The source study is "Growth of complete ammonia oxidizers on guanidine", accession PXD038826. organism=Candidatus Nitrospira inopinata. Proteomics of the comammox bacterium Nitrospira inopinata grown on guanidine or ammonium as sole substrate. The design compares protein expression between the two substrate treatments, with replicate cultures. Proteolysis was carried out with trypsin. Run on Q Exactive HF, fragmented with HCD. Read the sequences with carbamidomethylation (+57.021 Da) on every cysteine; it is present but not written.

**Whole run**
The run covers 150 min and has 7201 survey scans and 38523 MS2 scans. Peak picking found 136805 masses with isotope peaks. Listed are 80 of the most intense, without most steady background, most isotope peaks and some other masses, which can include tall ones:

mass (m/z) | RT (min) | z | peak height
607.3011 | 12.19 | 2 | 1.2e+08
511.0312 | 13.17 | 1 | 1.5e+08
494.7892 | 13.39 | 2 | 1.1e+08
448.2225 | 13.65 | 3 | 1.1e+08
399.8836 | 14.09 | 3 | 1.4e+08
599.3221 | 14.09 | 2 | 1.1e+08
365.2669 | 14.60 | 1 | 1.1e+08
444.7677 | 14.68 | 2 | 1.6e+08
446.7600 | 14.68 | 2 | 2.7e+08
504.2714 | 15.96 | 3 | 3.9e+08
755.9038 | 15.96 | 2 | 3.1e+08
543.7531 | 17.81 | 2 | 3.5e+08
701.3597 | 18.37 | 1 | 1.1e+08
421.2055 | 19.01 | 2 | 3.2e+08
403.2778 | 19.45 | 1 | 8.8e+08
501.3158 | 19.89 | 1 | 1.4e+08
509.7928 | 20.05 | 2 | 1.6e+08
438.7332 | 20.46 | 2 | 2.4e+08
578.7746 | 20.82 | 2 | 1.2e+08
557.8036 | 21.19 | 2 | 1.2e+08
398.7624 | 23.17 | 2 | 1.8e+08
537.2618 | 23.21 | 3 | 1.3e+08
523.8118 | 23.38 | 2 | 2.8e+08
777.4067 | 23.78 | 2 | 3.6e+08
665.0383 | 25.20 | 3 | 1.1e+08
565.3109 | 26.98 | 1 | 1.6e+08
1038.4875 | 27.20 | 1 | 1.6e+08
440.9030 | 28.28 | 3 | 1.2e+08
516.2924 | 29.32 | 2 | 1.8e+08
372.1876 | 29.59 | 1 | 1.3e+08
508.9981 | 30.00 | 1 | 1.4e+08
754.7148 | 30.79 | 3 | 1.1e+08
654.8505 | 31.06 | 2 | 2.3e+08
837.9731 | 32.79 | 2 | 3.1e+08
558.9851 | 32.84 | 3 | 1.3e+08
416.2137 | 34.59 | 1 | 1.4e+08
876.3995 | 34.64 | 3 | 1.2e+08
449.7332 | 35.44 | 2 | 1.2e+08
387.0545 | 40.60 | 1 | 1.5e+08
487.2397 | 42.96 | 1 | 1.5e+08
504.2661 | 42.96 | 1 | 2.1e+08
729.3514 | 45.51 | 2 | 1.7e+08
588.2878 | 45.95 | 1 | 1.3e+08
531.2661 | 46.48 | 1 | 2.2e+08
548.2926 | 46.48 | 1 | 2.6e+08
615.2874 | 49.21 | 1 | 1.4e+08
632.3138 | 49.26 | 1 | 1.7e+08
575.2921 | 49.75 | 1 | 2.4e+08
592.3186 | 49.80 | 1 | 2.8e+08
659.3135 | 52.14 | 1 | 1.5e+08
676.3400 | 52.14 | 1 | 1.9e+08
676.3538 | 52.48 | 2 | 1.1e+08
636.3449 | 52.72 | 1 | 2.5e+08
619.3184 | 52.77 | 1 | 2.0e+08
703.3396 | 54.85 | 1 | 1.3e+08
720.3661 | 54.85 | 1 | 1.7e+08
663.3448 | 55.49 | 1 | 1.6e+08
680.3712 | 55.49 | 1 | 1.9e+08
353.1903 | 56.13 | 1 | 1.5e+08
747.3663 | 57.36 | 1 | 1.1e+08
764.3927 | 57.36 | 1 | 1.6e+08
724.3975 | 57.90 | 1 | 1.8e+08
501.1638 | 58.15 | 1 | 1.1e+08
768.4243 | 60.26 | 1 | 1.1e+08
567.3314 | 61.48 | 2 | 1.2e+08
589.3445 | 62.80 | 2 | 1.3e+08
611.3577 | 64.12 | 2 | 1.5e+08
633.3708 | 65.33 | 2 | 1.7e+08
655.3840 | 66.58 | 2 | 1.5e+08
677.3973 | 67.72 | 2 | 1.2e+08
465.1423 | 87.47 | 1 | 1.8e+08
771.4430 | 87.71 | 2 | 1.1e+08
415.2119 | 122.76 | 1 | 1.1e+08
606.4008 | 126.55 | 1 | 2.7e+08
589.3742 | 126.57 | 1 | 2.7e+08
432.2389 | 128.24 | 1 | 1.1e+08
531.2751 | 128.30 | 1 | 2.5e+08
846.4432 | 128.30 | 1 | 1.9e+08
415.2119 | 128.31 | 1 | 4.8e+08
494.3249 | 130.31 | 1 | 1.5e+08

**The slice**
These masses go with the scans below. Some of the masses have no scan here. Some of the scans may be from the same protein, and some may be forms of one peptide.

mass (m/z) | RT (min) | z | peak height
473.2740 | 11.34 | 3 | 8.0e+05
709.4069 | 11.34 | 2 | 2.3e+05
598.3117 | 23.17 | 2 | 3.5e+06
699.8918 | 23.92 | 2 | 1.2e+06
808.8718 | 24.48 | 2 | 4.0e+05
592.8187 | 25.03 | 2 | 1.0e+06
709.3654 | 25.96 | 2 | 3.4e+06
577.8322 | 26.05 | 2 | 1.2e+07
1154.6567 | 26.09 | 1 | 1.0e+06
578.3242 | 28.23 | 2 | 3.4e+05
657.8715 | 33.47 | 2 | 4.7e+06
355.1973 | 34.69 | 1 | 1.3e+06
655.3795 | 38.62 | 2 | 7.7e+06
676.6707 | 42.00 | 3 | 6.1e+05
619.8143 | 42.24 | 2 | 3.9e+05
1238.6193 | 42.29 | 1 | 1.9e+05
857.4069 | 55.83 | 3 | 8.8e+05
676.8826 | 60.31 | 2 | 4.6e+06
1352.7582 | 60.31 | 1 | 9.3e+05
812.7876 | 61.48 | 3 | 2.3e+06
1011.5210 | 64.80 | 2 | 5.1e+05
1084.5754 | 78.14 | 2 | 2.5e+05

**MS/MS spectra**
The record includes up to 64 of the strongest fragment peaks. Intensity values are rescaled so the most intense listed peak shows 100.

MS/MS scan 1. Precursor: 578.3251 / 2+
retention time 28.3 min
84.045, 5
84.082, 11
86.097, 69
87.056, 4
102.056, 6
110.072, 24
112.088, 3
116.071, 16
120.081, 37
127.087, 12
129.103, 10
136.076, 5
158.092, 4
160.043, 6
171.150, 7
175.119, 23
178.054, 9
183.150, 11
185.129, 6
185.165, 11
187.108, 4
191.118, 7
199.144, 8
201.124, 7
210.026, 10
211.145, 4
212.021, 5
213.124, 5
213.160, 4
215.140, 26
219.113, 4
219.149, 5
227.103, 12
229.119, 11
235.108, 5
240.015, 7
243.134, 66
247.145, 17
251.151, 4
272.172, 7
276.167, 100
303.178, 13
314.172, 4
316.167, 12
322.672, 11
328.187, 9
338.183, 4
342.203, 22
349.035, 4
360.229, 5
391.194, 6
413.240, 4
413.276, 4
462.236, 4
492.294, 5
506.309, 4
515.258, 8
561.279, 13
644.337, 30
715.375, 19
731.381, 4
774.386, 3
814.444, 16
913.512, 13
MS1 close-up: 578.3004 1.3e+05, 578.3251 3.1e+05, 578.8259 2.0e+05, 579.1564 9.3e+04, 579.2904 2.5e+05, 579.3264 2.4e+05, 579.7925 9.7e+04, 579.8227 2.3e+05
Marked peaks: 175.119 is y1; 276.167 is y2; 391.194 is y3; 644.337 is y6; 322.672 is y6++; 715.375 is y7; 814.444 is y8; 913.512 is y9; 243.134 is b2; 342.203 is b3; 158.092 is y1-NH3; 215.140 is a2; 171.150 is internal-VV-CO; 199.144 is internal-VV; 201.124 is internal-EV-CO; 229.119 is internal-EV; 328.187 is internal-EVV; 84.045 is imm. E-H2O; 86.097 is imm. L/I; 102.056 is imm. E; 112.088 is imm. R-NH3
ID: IEVVAPGVN[Deamidated]TR - high

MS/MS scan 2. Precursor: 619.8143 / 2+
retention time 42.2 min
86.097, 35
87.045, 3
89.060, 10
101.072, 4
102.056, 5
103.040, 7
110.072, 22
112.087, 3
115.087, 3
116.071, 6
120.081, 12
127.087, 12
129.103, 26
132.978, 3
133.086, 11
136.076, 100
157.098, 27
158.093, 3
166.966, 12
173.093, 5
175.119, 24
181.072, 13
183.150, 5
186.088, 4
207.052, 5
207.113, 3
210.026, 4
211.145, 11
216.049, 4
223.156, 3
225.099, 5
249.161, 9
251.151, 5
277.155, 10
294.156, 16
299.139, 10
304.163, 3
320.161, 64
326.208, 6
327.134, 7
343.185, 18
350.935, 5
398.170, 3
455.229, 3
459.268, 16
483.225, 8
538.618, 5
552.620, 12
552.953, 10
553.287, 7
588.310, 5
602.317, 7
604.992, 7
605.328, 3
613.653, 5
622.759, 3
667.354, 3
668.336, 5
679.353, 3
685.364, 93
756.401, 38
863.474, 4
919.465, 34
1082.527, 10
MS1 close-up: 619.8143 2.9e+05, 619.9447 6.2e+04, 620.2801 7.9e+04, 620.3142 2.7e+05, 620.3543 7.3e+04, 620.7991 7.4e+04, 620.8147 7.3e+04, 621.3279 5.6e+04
Marked peaks: 175.119 is y1; 459.268 is y4; 588.310 is y5; 685.364 is y6; 343.185 is y6++; 756.401 is y7; 919.465 is y8; 1082.527 is y9; 157.098 is b1; 320.161 is b2; 483.225 is b3; 158.093 is y1-NH3; 667.354 is y6-H2O; 668.336 is y6-NH3; 129.103 is a1; 455.229 is a3; 186.088 is internal-GQ; 299.139 is internal-YY-CO; 327.134 is internal-YY; 398.170 is internal-YYA; 86.097 is imm. L/I; 101.072 is imm. Q; 102.056 is imm. E; 112.087 is imm. R-NH3; 136.076 is imm. Y
ID: [Carbamyl]-LYYAPEGQVR - fairly high

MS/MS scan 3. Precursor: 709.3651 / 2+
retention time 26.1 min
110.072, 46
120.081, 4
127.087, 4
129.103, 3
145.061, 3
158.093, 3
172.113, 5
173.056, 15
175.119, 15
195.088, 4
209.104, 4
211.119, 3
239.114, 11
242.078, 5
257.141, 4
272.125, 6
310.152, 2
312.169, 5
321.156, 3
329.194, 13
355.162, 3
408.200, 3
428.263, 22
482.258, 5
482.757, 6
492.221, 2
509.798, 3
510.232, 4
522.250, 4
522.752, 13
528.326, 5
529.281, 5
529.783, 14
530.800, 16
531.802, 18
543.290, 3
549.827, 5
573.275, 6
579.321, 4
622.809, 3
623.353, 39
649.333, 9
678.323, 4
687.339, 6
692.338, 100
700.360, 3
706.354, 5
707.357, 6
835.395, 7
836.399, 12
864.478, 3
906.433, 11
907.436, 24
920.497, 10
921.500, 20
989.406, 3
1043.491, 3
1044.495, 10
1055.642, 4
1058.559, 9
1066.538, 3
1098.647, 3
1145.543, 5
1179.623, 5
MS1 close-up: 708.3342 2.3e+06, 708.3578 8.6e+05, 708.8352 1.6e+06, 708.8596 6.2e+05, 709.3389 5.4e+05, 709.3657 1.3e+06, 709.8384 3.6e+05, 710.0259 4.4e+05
Marked peaks: no assignments
ID: none found

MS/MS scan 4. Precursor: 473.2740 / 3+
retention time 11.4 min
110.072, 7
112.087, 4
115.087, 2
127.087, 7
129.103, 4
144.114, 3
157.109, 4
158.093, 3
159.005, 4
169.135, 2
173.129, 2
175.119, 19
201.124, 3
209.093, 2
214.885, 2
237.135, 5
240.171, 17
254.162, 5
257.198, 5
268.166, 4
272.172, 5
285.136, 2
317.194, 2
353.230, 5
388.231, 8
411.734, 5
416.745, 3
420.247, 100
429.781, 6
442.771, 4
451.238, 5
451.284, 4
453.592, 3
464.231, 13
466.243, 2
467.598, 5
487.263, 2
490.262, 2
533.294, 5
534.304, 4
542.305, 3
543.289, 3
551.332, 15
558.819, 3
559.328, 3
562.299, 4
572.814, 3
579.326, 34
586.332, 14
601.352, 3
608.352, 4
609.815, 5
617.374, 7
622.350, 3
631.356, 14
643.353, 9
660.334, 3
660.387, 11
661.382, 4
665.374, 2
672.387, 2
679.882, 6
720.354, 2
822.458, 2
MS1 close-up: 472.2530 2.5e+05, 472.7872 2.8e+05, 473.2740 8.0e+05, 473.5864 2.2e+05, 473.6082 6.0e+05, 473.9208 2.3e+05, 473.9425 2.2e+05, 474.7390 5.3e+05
Marked peaks: 175.119 is y1; 586.332 is y5; 420.247 is y7++; 533.294 is y9++; 631.356 is y11++; 254.162 is b2; 353.230 is b3; 579.326 is b5; 416.745 is b7++; 572.814 is b10++; 622.350 is b11++; 157.109 is y1-H2O; 158.093 is y1-NH3; 822.458 is y7-NH3; 411.734 is y7-NH3++; 237.135 is b2-NH3; 562.299 is b5-NH3; 551.332 is a5; 467.598 is precursor-NH3+++; 173.129 is internal-TV-CO; 201.124 is internal-TV; 665.374 is internal-PRPNTV; 112.087 is imm. R-NH3
ID: RPVPEPRPNTVR - high

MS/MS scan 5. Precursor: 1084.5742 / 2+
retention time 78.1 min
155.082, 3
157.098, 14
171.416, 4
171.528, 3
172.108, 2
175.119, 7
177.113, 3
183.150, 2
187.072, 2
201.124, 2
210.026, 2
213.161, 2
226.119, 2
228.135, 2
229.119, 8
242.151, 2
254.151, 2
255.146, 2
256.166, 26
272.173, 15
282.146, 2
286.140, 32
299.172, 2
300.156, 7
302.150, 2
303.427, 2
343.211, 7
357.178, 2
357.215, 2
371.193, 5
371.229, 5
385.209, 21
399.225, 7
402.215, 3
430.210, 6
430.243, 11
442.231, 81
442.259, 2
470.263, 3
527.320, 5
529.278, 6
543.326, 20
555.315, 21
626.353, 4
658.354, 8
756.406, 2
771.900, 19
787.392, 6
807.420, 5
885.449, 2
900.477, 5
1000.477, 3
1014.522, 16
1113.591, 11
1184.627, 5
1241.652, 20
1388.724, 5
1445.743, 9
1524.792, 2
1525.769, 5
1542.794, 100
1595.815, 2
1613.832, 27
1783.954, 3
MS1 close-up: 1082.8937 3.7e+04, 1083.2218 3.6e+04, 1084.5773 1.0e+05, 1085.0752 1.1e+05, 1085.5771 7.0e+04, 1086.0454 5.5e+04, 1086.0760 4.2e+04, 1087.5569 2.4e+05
Marked peaks: 175.119 is y1; 272.173 is y2; 343.211 is y3; 430.243 is y4; 543.326 is y5; 658.354 is y6; 787.392 is y7; 900.477 is y8; 1014.522 is y9; 1113.591 is y10; 1184.627 is y11; 1241.652 is y12; 1388.724 is y13; 1445.743 is y14; 1542.794 is y15; 771.900 is y15++; 1613.832 is y16; 807.420 is y16++; 1783.954 is y18; 157.098 is b1; 256.166 is b2; 385.209 is b3; 442.231 is b4; 555.315 is b5; 626.353 is b6; 255.146 is y2-NH3; 1524.792 is y15-H2O; 1525.769 is y15-NH3; 1595.815 is y16-H2O; 357.215 is a3; 527.320 is a5; 155.082 is internal-PG; 187.072 is internal-EG; 201.124 is internal-IS; 226.119 is internal-APG; 228.135 is internal-NL; 229.119 is internal-VE; 242.151 is internal-GIA; 282.146 is internal-EGI-H2O; 286.140 is internal-VEG; 300.156 is internal-EGI; 302.150 is internal-PGF; 357.178 is internal-NLE; 371.193 is internal-EGIA; 399.225 is internal-VEGI; 430.210 is internal-PGFGA; 529.278 is internal-PGFGAV
ID: [Carbamyl]-IVEGIAPGFGAVNLEDISAPR - fairly high

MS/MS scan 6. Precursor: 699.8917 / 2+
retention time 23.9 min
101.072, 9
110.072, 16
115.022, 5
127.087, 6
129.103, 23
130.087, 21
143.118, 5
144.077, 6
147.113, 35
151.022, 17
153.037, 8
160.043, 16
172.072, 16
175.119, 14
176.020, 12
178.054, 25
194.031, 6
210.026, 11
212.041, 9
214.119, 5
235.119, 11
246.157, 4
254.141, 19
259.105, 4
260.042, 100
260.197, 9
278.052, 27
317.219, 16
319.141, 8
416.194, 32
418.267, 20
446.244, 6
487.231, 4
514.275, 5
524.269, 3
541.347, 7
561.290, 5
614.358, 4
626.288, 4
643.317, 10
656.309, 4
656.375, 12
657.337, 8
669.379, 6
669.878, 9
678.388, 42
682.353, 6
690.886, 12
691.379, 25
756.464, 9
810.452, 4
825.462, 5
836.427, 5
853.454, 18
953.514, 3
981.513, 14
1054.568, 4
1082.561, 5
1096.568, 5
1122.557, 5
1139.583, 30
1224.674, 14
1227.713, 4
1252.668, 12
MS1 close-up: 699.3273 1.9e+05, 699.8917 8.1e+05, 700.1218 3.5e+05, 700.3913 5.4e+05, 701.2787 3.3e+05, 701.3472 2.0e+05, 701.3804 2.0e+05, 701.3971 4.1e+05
Marked peaks: 147.113 is y1; 260.197 is y2; 317.219 is y3; 418.267 is y4; 756.464 is y7; 1227.713 is y11; 614.358 is y11++; 172.072 is b1; 259.105 is b2; 514.275 is b4; 643.317 is b5; 853.454 is b7; 981.513 is b8; 1082.561 is b9; 1139.583 is b10; 1252.668 is b11; 129.103 is y1-H2O; 130.087 is y1-NH3; 626.288 is b5-NH3; 836.427 is b7-NH3; 1122.557 is b10-NH3; 561.290 is b10-H2O++; 144.077 is a1; 825.462 is a7; 953.514 is a8; 1054.568 is a9; 1224.674 is a11; 690.886 is precursor-H2O++; 691.379 is precursor-NH3++; 101.072 is imm. Q
ID: [Carbamyl]-QSVREPLQTGIK - fairly high

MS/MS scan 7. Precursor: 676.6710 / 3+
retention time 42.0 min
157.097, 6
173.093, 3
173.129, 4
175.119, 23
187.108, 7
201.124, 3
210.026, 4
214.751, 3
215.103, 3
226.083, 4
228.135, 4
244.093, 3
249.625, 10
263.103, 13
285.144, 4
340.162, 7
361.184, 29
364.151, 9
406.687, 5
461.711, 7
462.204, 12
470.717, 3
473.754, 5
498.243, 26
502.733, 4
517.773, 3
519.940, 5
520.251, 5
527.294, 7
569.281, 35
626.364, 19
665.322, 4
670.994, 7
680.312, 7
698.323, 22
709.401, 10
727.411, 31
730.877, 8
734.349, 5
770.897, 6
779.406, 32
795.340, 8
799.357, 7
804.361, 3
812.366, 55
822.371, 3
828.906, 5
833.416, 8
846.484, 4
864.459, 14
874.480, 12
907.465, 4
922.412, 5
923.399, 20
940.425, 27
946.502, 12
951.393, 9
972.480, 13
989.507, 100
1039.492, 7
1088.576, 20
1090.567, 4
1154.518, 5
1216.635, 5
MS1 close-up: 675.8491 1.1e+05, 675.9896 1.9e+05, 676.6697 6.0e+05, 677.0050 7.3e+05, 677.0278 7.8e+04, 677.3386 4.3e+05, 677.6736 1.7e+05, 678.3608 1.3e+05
Marked peaks: 175.119 is y1; 361.184 is y3; 498.243 is y4; 249.625 is y4++; 569.281 is y5; 285.144 is y5++; 698.323 is y6; 812.366 is y7; 406.687 is y7++; 940.425 is y8; 470.717 is y8++; 1039.492 is y9; 520.251 is y9++; 1154.518 is y10; 157.097 is b1; 527.294 is b4; 626.364 is b5; 727.411 is b6; 874.480 is b7; 989.507 is b8; 1088.576 is b9; 1216.635 is b10; 680.312 is y6-H2O; 795.340 is y7-NH3; 922.412 is y8-H2O; 923.399 is y8-NH3; 461.711 is y8-H2O++; 462.204 is y8-NH3++; 709.401 is b6-H2O; 972.480 is b8-NH3; 846.484 is a7; 670.994 is precursor-NH3+++; 173.129 is internal-VT-CO; 187.108 is internal-DV-CO; 201.124 is internal-VT; 215.103 is internal-DV; 226.083 is internal-NE-H2O; 228.135 is internal-VQ; 244.093 is internal-NE; 263.103 is internal-FD; 364.151 is internal-TFD
ID: [Carbamyl]-LVRDVTFDVQNEAHGER - fairly high

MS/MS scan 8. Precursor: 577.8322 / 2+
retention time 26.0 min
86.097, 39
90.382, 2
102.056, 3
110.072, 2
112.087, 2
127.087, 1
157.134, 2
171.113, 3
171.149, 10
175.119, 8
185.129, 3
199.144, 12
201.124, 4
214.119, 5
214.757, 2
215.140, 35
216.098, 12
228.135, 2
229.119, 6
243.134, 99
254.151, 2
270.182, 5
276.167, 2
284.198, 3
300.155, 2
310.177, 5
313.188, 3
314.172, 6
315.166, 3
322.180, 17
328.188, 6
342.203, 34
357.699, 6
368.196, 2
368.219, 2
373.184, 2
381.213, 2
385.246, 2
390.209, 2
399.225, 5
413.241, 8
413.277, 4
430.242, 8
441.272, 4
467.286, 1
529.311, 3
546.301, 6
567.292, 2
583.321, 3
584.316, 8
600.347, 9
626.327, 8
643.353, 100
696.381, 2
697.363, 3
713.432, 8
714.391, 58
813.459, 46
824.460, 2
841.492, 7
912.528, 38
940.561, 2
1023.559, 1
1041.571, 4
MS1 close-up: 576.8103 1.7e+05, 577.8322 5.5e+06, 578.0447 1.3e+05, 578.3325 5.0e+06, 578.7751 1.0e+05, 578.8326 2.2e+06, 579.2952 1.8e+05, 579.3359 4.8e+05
Relative to scan 1, the neutral mass is about 0.99 Da lighter. Shared peaks include that scan's b2, b3, y1 and y2. Shifted by that mass, divided by the ion's charge: scan 1's y3 to 390.209, y6 to 643.353, y6++ to 322.180, y7 to 714.391, y8 to 813.459.
Marked peaks: 175.119 is y1; 276.167 is y2; 390.209 is y3; 546.301 is y5; 643.353 is y6; 322.180 is y6++; 714.391 is y7; 357.699 is y7++; 813.459 is y8; 912.528 is y9; 1041.571 is y10; 243.134 is b2; 342.203 is b3; 441.272 is b4; 373.184 is y3-NH3; 626.327 is y6-NH3; 696.381 is y7-H2O; 697.363 is y7-NH3; 1023.559 is y10-H2O; 215.140 is a2; 413.277 is a4; 171.113 is internal-VA; 171.149 is internal-VV-CO; 199.144 is internal-VV; 201.124 is internal-EV-CO; 214.119 is internal-VN; 216.098 is internal-NT; 229.119 is internal-EV; 254.151 is internal-PGV; 270.182 is internal-VVA; 310.177 is internal-EVV-H2O; 315.166 is internal-VNT; 328.188 is internal-EVV; 368.196 is internal-PGVN; 399.225 is internal-EVVA; 86.097 is imm. L/I; 102.056 is imm. E; 112.087 is imm. R-NH3
ID: IEVVAPGVNTR - high

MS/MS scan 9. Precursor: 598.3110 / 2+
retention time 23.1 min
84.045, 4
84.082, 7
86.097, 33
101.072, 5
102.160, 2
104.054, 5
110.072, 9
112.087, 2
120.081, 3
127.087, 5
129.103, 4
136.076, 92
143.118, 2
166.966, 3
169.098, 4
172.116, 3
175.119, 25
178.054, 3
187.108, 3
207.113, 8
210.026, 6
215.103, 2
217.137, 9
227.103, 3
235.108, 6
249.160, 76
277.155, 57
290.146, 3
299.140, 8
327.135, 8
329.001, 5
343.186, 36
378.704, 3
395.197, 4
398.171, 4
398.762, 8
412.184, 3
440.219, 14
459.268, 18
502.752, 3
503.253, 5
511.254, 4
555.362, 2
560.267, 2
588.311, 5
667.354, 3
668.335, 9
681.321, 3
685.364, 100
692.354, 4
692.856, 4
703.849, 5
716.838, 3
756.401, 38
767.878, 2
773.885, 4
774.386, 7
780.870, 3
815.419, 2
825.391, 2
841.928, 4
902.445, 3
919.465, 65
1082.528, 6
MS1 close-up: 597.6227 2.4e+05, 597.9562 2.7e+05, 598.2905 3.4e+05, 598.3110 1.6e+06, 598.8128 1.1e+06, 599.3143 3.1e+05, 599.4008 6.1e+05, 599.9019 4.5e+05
Compared with scan 2, the neutral mass is about 43.01 Da lighter. Shared peaks include scan 2's y1, y4, y5, y6, y6++, y7, y8 and y9. Moved by the same mass: scan 2's b2 to 277.155, b3 to 440.219.
Marked peaks: 175.119 is y1; 459.268 is y4; 588.311 is y5; 685.364 is y6; 343.186 is y6++; 756.401 is y7; 378.704 is y7++; 919.465 is y8; 1082.528 is y9; 277.155 is b2; 440.219 is b3; 511.254 is b4; 667.354 is y6-H2O; 668.335 is y6-NH3; 902.445 is y8-NH3; 249.160 is a2; 169.098 is internal-AP; 207.113 is internal-YA-CO; 227.103 is internal-PE; 235.108 is internal-YA; 299.140 is internal-YY-CO; 327.135 is internal-YY; 398.171 is internal-YYA; 412.184 is internal-PEGQ; 84.045 is imm. E-H2O; 86.097 is imm. L/I; 101.072 is imm. Q; 112.087 is imm. R-NH3; 136.076 is imm. Y
ID: LYYAPEGQVR - high

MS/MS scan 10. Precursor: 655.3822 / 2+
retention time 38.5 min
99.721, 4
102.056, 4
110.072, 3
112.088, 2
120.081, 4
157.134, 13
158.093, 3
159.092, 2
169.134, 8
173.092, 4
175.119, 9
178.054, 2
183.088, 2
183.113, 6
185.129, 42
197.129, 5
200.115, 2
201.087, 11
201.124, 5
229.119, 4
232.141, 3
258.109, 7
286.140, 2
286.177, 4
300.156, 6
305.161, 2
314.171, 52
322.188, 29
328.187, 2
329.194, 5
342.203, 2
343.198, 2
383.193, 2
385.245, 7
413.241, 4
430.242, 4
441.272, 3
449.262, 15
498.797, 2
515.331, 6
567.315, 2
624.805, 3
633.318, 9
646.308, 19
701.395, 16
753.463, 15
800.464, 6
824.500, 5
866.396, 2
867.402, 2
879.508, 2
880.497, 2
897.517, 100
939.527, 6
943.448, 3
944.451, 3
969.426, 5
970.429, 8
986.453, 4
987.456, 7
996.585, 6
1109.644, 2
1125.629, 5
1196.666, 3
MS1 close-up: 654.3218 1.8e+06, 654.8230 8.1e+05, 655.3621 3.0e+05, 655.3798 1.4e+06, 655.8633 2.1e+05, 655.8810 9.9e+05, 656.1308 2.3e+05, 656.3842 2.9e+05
Marked peaks: 175.119 is y1; 232.141 is y2; 515.331 is y5; 701.395 is y7; 800.464 is y8; 897.517 is y9; 449.262 is y9++; 996.585 is y10; 498.797 is y10++; 1125.629 is y11; 1196.666 is y12; 185.129 is b2; 314.171 is b3; 413.241 is b4; 158.093 is y1-NH3; 879.508 is y9-H2O; 880.497 is y9-NH3; 157.134 is a2; 286.177 is a3; 385.245 is a4; 169.134 is internal-VP-CO; 173.092 is internal-AE-CO; 197.129 is internal-VP; 201.087 is internal-AE; 201.124 is internal-EV-CO; 229.119 is internal-EV; 258.109 is internal-GEA; 286.140 is internal-VGE; 300.156 is internal-AEV; 383.193 is internal-PVGE; 567.315 is internal-PVGEAL; 102.056 is imm. E; 112.088 is imm. R-NH3
ID: IAEVPVGEALVGR - high

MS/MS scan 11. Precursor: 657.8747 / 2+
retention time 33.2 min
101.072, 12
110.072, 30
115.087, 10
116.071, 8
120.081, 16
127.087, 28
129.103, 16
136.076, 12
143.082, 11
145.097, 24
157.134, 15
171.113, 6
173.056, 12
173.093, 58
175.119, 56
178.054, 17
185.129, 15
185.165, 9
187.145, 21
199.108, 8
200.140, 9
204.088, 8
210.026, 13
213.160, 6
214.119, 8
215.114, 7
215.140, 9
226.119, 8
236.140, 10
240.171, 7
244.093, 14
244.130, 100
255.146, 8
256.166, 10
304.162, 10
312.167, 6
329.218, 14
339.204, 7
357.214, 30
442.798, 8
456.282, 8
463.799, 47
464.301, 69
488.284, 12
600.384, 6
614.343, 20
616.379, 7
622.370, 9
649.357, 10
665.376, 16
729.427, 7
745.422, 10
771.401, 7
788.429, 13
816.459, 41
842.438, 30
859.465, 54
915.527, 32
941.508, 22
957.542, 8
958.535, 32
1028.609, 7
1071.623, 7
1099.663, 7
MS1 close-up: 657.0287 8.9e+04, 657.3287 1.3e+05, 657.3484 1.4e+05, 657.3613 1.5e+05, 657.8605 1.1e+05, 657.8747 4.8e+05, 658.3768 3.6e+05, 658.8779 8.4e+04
Marked peaks: 175.119 is y1; 859.465 is y7; 958.535 is y8; 1071.623 is y9; 173.093 is b2; 244.130 is b3; 357.214 is b4; 456.282 is b5; 842.438 is y7-NH3; 941.508 is y8-NH3; 226.119 is b3-H2O; 339.204 is b4-H2O; 145.097 is a2; 329.218 is a4; 649.357 is precursor-NH3++; 256.166 is internal-AAI; 101.072 is imm. Q
ID: TAAIVDTIINQR - low; TAIAVDTIINQR - very low
Two adjacent residues could be the other way round.

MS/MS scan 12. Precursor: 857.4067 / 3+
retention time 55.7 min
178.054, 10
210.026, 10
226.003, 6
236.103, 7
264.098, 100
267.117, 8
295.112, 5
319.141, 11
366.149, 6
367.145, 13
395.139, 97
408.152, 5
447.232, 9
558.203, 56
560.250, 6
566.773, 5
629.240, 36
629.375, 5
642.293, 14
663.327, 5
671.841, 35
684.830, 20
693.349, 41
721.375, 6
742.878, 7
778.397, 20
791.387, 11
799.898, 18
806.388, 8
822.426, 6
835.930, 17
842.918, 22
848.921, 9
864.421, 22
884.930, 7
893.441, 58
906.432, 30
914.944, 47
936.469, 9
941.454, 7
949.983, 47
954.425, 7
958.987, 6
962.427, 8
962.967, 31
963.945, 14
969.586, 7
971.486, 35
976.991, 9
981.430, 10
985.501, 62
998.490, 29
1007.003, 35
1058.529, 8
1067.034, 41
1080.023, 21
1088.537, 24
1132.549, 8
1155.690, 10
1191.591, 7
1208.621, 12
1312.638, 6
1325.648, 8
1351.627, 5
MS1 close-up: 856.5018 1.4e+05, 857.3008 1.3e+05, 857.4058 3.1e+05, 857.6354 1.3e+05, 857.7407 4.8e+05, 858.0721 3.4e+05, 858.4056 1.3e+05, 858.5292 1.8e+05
Marked peaks: no assignments
ID: unidentified

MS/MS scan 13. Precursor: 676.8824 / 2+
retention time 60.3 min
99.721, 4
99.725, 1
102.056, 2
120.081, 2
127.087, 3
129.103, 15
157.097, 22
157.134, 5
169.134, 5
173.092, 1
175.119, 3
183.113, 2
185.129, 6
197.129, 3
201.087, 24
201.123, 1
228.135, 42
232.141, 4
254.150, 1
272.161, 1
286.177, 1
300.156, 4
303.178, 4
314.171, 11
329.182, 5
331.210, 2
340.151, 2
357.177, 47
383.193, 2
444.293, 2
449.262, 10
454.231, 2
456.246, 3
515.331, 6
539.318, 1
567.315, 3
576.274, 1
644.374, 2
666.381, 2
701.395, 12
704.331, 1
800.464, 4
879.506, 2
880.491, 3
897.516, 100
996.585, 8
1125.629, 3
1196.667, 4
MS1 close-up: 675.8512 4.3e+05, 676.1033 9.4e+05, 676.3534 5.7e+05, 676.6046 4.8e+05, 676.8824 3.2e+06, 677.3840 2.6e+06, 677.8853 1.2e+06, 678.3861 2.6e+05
Relative to scan 10, this peptide measures about 43.00 Da heavier. Shared peaks include that scan's y5, y7, y8, y9, y9++, y10, y11 and y12. Shifted by that mass: that scan's b2 to 228.135, b3 to 357.177, b4 to 456.246.
Marked peaks: 175.119 is y1; 232.141 is y2; 331.210 is y3; 444.293 is y4; 515.331 is y5; 644.374 is y6; 701.395 is y7; 800.464 is y8; 897.516 is y9; 449.262 is y9++; 996.585 is y10; 1125.629 is y11; 1196.667 is y12; 157.097 is b1; 228.135 is b2; 357.177 is b3; 456.246 is b4; 879.506 is y9-H2O; 880.491 is y9-NH3; 129.103 is a1; 329.182 is a3; 157.134 is internal-AL-CO; 169.134 is internal-VP-CO; 173.092 is internal-AE-CO; 185.129 is internal-AL; 197.129 is internal-VP; 201.087 is internal-AE; 254.150 is internal-PVG; 300.156 is internal-AEV; 314.171 is internal-EAL; 383.193 is internal-PVGE; 454.231 is internal-PVGEA; 567.315 is internal-PVGEAL; 102.056 is imm. E
ID: [Carbamyl]-IAEVPVGEALVGR - fairly high

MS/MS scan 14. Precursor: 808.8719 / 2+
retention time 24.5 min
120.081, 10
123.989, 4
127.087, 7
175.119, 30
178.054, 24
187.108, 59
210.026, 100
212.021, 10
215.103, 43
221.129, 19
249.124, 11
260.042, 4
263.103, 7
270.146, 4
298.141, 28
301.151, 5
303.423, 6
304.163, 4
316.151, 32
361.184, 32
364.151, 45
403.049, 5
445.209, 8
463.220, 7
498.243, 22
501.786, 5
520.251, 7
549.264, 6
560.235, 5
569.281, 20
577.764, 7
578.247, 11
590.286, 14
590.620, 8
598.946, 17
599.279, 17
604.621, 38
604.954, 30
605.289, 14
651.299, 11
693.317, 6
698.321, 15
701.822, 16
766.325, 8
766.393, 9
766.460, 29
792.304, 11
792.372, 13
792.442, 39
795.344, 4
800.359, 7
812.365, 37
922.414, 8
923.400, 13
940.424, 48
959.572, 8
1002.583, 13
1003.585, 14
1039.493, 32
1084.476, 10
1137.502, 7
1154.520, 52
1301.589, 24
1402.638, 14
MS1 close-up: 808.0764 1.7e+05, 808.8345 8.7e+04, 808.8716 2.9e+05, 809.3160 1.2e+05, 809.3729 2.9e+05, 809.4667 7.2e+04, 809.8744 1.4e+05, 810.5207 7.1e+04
Relative to scan 7, the neutral mass is about 411.26 Da lighter. Shared peaks include scan 7's y4, y5, y6, y7, y8, y9, y9++ and y10. Moved by the same mass: that scan's b5 to 215.103 (b2 here), b6 to 316.151 (b3 here), b7 to 463.220 (b4 here), b8 to 578.247 (b5 here).
Marked peaks: 175.119 is y1; 304.163 is y2; 361.184 is y3; 498.243 is y4; 569.281 is y5; 698.321 is y6; 812.365 is y7; 940.424 is y8; 1039.493 is y9; 520.251 is y9++; 1154.520 is y10; 577.764 is y10++; 1301.589 is y11; 651.299 is y11++; 1402.638 is y12; 701.822 is y12++; 215.103 is b2; 316.151 is b3; 463.220 is b4; 578.247 is b5; 795.344 is y7-NH3; 922.414 is y8-H2O; 923.400 is y8-NH3; 1137.502 is y10-NH3; 298.141 is b3-H2O; 445.209 is b4-H2O; 560.235 is b5-H2O; 187.108 is a2; 800.359 is precursor-NH3++; 221.129 is internal-TF-CO; 249.124 is internal-TF; 263.103 is internal-FD; 364.151 is internal-TFD; 120.081 is imm. F
ID: DVTFDVQNEAHGER - high

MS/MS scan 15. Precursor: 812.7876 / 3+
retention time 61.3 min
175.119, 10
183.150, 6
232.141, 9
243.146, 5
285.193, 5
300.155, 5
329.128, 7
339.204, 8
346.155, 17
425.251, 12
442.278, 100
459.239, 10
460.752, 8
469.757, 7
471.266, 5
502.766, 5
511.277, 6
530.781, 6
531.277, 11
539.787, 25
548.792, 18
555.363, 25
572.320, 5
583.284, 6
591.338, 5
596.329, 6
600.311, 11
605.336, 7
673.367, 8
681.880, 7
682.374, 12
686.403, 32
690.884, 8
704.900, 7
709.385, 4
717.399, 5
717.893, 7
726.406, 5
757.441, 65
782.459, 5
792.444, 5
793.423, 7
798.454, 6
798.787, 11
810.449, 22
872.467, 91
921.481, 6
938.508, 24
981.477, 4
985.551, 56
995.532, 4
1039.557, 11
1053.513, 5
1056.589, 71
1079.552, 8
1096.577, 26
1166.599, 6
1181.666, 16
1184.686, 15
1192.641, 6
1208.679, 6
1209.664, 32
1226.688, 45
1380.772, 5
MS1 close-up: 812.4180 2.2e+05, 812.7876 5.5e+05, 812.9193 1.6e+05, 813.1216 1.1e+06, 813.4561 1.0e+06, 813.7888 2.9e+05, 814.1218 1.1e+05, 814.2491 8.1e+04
Marked peaks: no assignments
ID: no confident match

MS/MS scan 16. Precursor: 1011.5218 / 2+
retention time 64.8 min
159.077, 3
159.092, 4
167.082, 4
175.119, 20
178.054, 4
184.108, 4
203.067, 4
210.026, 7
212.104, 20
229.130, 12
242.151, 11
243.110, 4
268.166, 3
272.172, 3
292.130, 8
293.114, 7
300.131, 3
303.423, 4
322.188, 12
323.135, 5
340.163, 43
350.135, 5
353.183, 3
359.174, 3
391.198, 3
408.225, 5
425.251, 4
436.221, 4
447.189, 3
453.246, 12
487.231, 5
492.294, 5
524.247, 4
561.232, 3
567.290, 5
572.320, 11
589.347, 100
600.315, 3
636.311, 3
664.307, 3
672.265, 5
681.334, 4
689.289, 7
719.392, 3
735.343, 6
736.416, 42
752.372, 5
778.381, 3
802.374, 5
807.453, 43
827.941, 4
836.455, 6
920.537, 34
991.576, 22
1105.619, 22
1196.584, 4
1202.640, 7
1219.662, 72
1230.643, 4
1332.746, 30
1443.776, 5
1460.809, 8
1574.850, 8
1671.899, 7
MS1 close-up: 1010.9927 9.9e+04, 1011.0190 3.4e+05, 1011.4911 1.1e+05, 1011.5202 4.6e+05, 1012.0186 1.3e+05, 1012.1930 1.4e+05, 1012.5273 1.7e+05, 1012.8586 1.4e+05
Marked peaks: 175.119 is y1; 322.188 is y2; 492.294 is y4; 589.347 is y5; 736.416 is y6; 807.453 is y7; 920.537 is y8; 991.576 is y9; 1105.619 is y10; 1219.662 is y11; 1332.746 is y12; 1460.809 is y13; 1574.850 is y14; 1671.899 is y15; 836.455 is y15++; 203.067 is b2; 350.135 is b3; 447.189 is b4; 561.232 is b5; 689.289 is b6; 802.374 is b7; 572.320 is y5-NH3; 719.392 is y6-NH3; 1202.640 is y11-NH3; 1443.776 is y13-NH3; 827.941 is y15-NH3++; 672.265 is b6-NH3; 1196.584 is b11-H2O; 184.108 is internal-PN-CO; 212.104 is internal-PN; 242.151 is internal-QI; 243.110 is internal-NQ; 268.166 is internal-PGI; 300.131 is internal-NNA; 340.163 is internal-PNQ; 359.174 is internal-FPN; 453.246 is internal-PNQI; 487.231 is internal-FPNQ; 567.290 is internal-PNQIN; 681.334 is internal-PNQINN
ID: SDFPNQINNALAFPGIFR via the M+1 peak - high

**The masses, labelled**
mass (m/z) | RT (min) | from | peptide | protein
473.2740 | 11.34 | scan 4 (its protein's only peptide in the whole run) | RPVPEPRPNTVR | Zn-dependent alcohol dehydrogenase (A0A0S4KQT8) (rests on one peptide)
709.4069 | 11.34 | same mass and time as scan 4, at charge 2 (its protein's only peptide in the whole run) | RPVPEPRPNTVR | Zn-dependent alcohol dehydrogenase (A0A0S4KQT8) (rests on one peptide)
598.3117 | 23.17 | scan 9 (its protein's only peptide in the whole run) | LYYAPEGQVR | Uncharacterized protein (A0A0S4KYC8) (rests on one peptide)
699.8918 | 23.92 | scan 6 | [Carbamyl]-QSVREPLQTGIK | atpA
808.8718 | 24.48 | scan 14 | DVTFDVQNEAHGER | maeB
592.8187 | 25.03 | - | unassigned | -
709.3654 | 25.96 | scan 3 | unassigned | -
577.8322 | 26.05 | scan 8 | IEVVAPGVNTR | atpA
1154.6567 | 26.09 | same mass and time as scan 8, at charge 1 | IEVVAPGVNTR | atpA
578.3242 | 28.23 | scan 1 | IEVVAPGVN[Deamidated]TR | atpA
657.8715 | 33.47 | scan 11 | TAAIVDTIINQR (only a guess) | -
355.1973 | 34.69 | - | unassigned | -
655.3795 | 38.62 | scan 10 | IAEVPVGEALVGR | atpA
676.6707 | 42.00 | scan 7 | [Carbamyl]-LVRDVTFDVQNEAHGER | maeB
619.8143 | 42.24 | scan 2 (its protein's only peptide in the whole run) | [Carbamyl]-LYYAPEGQVR | Uncharacterized protein (A0A0S4KYC8) (rests on one peptide)
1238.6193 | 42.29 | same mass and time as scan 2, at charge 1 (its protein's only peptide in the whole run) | [Carbamyl]-LYYAPEGQVR | Uncharacterized protein (A0A0S4KYC8) (rests on one peptide)
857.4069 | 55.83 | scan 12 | unassigned | -
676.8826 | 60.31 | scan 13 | [Carbamyl]-IAEVPVGEALVGR | atpA
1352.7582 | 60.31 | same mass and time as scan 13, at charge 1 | [Carbamyl]-IAEVPVGEALVGR | atpA
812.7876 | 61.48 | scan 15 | unassigned | -
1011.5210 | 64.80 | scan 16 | SDFPNQINNALAFPGIFR via the M+1 peak | maeB
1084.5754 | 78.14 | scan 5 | [Carbamyl]-IVEGIAPGFGAVNLEDISAPR | maeB

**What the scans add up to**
- Scans 1, 6, 8, 10 and 13: 3 peptides of ATP synthase subunit alpha (atpA, A0A0S4KSK2, Candidatus Nitrospira). These scans cover residues 94-106 and 129-151 of its 506 residues.
- Scans 5, 7, 14 and 16: 4 peptides of Malate dehydrogenase (Oxaloacetate-decarboxylating) (maeB, A0A0S4KVN0, Candidatus Nitrospira). These scans cover residues 52-68, 198-218 and 387-404 of its 482 residues.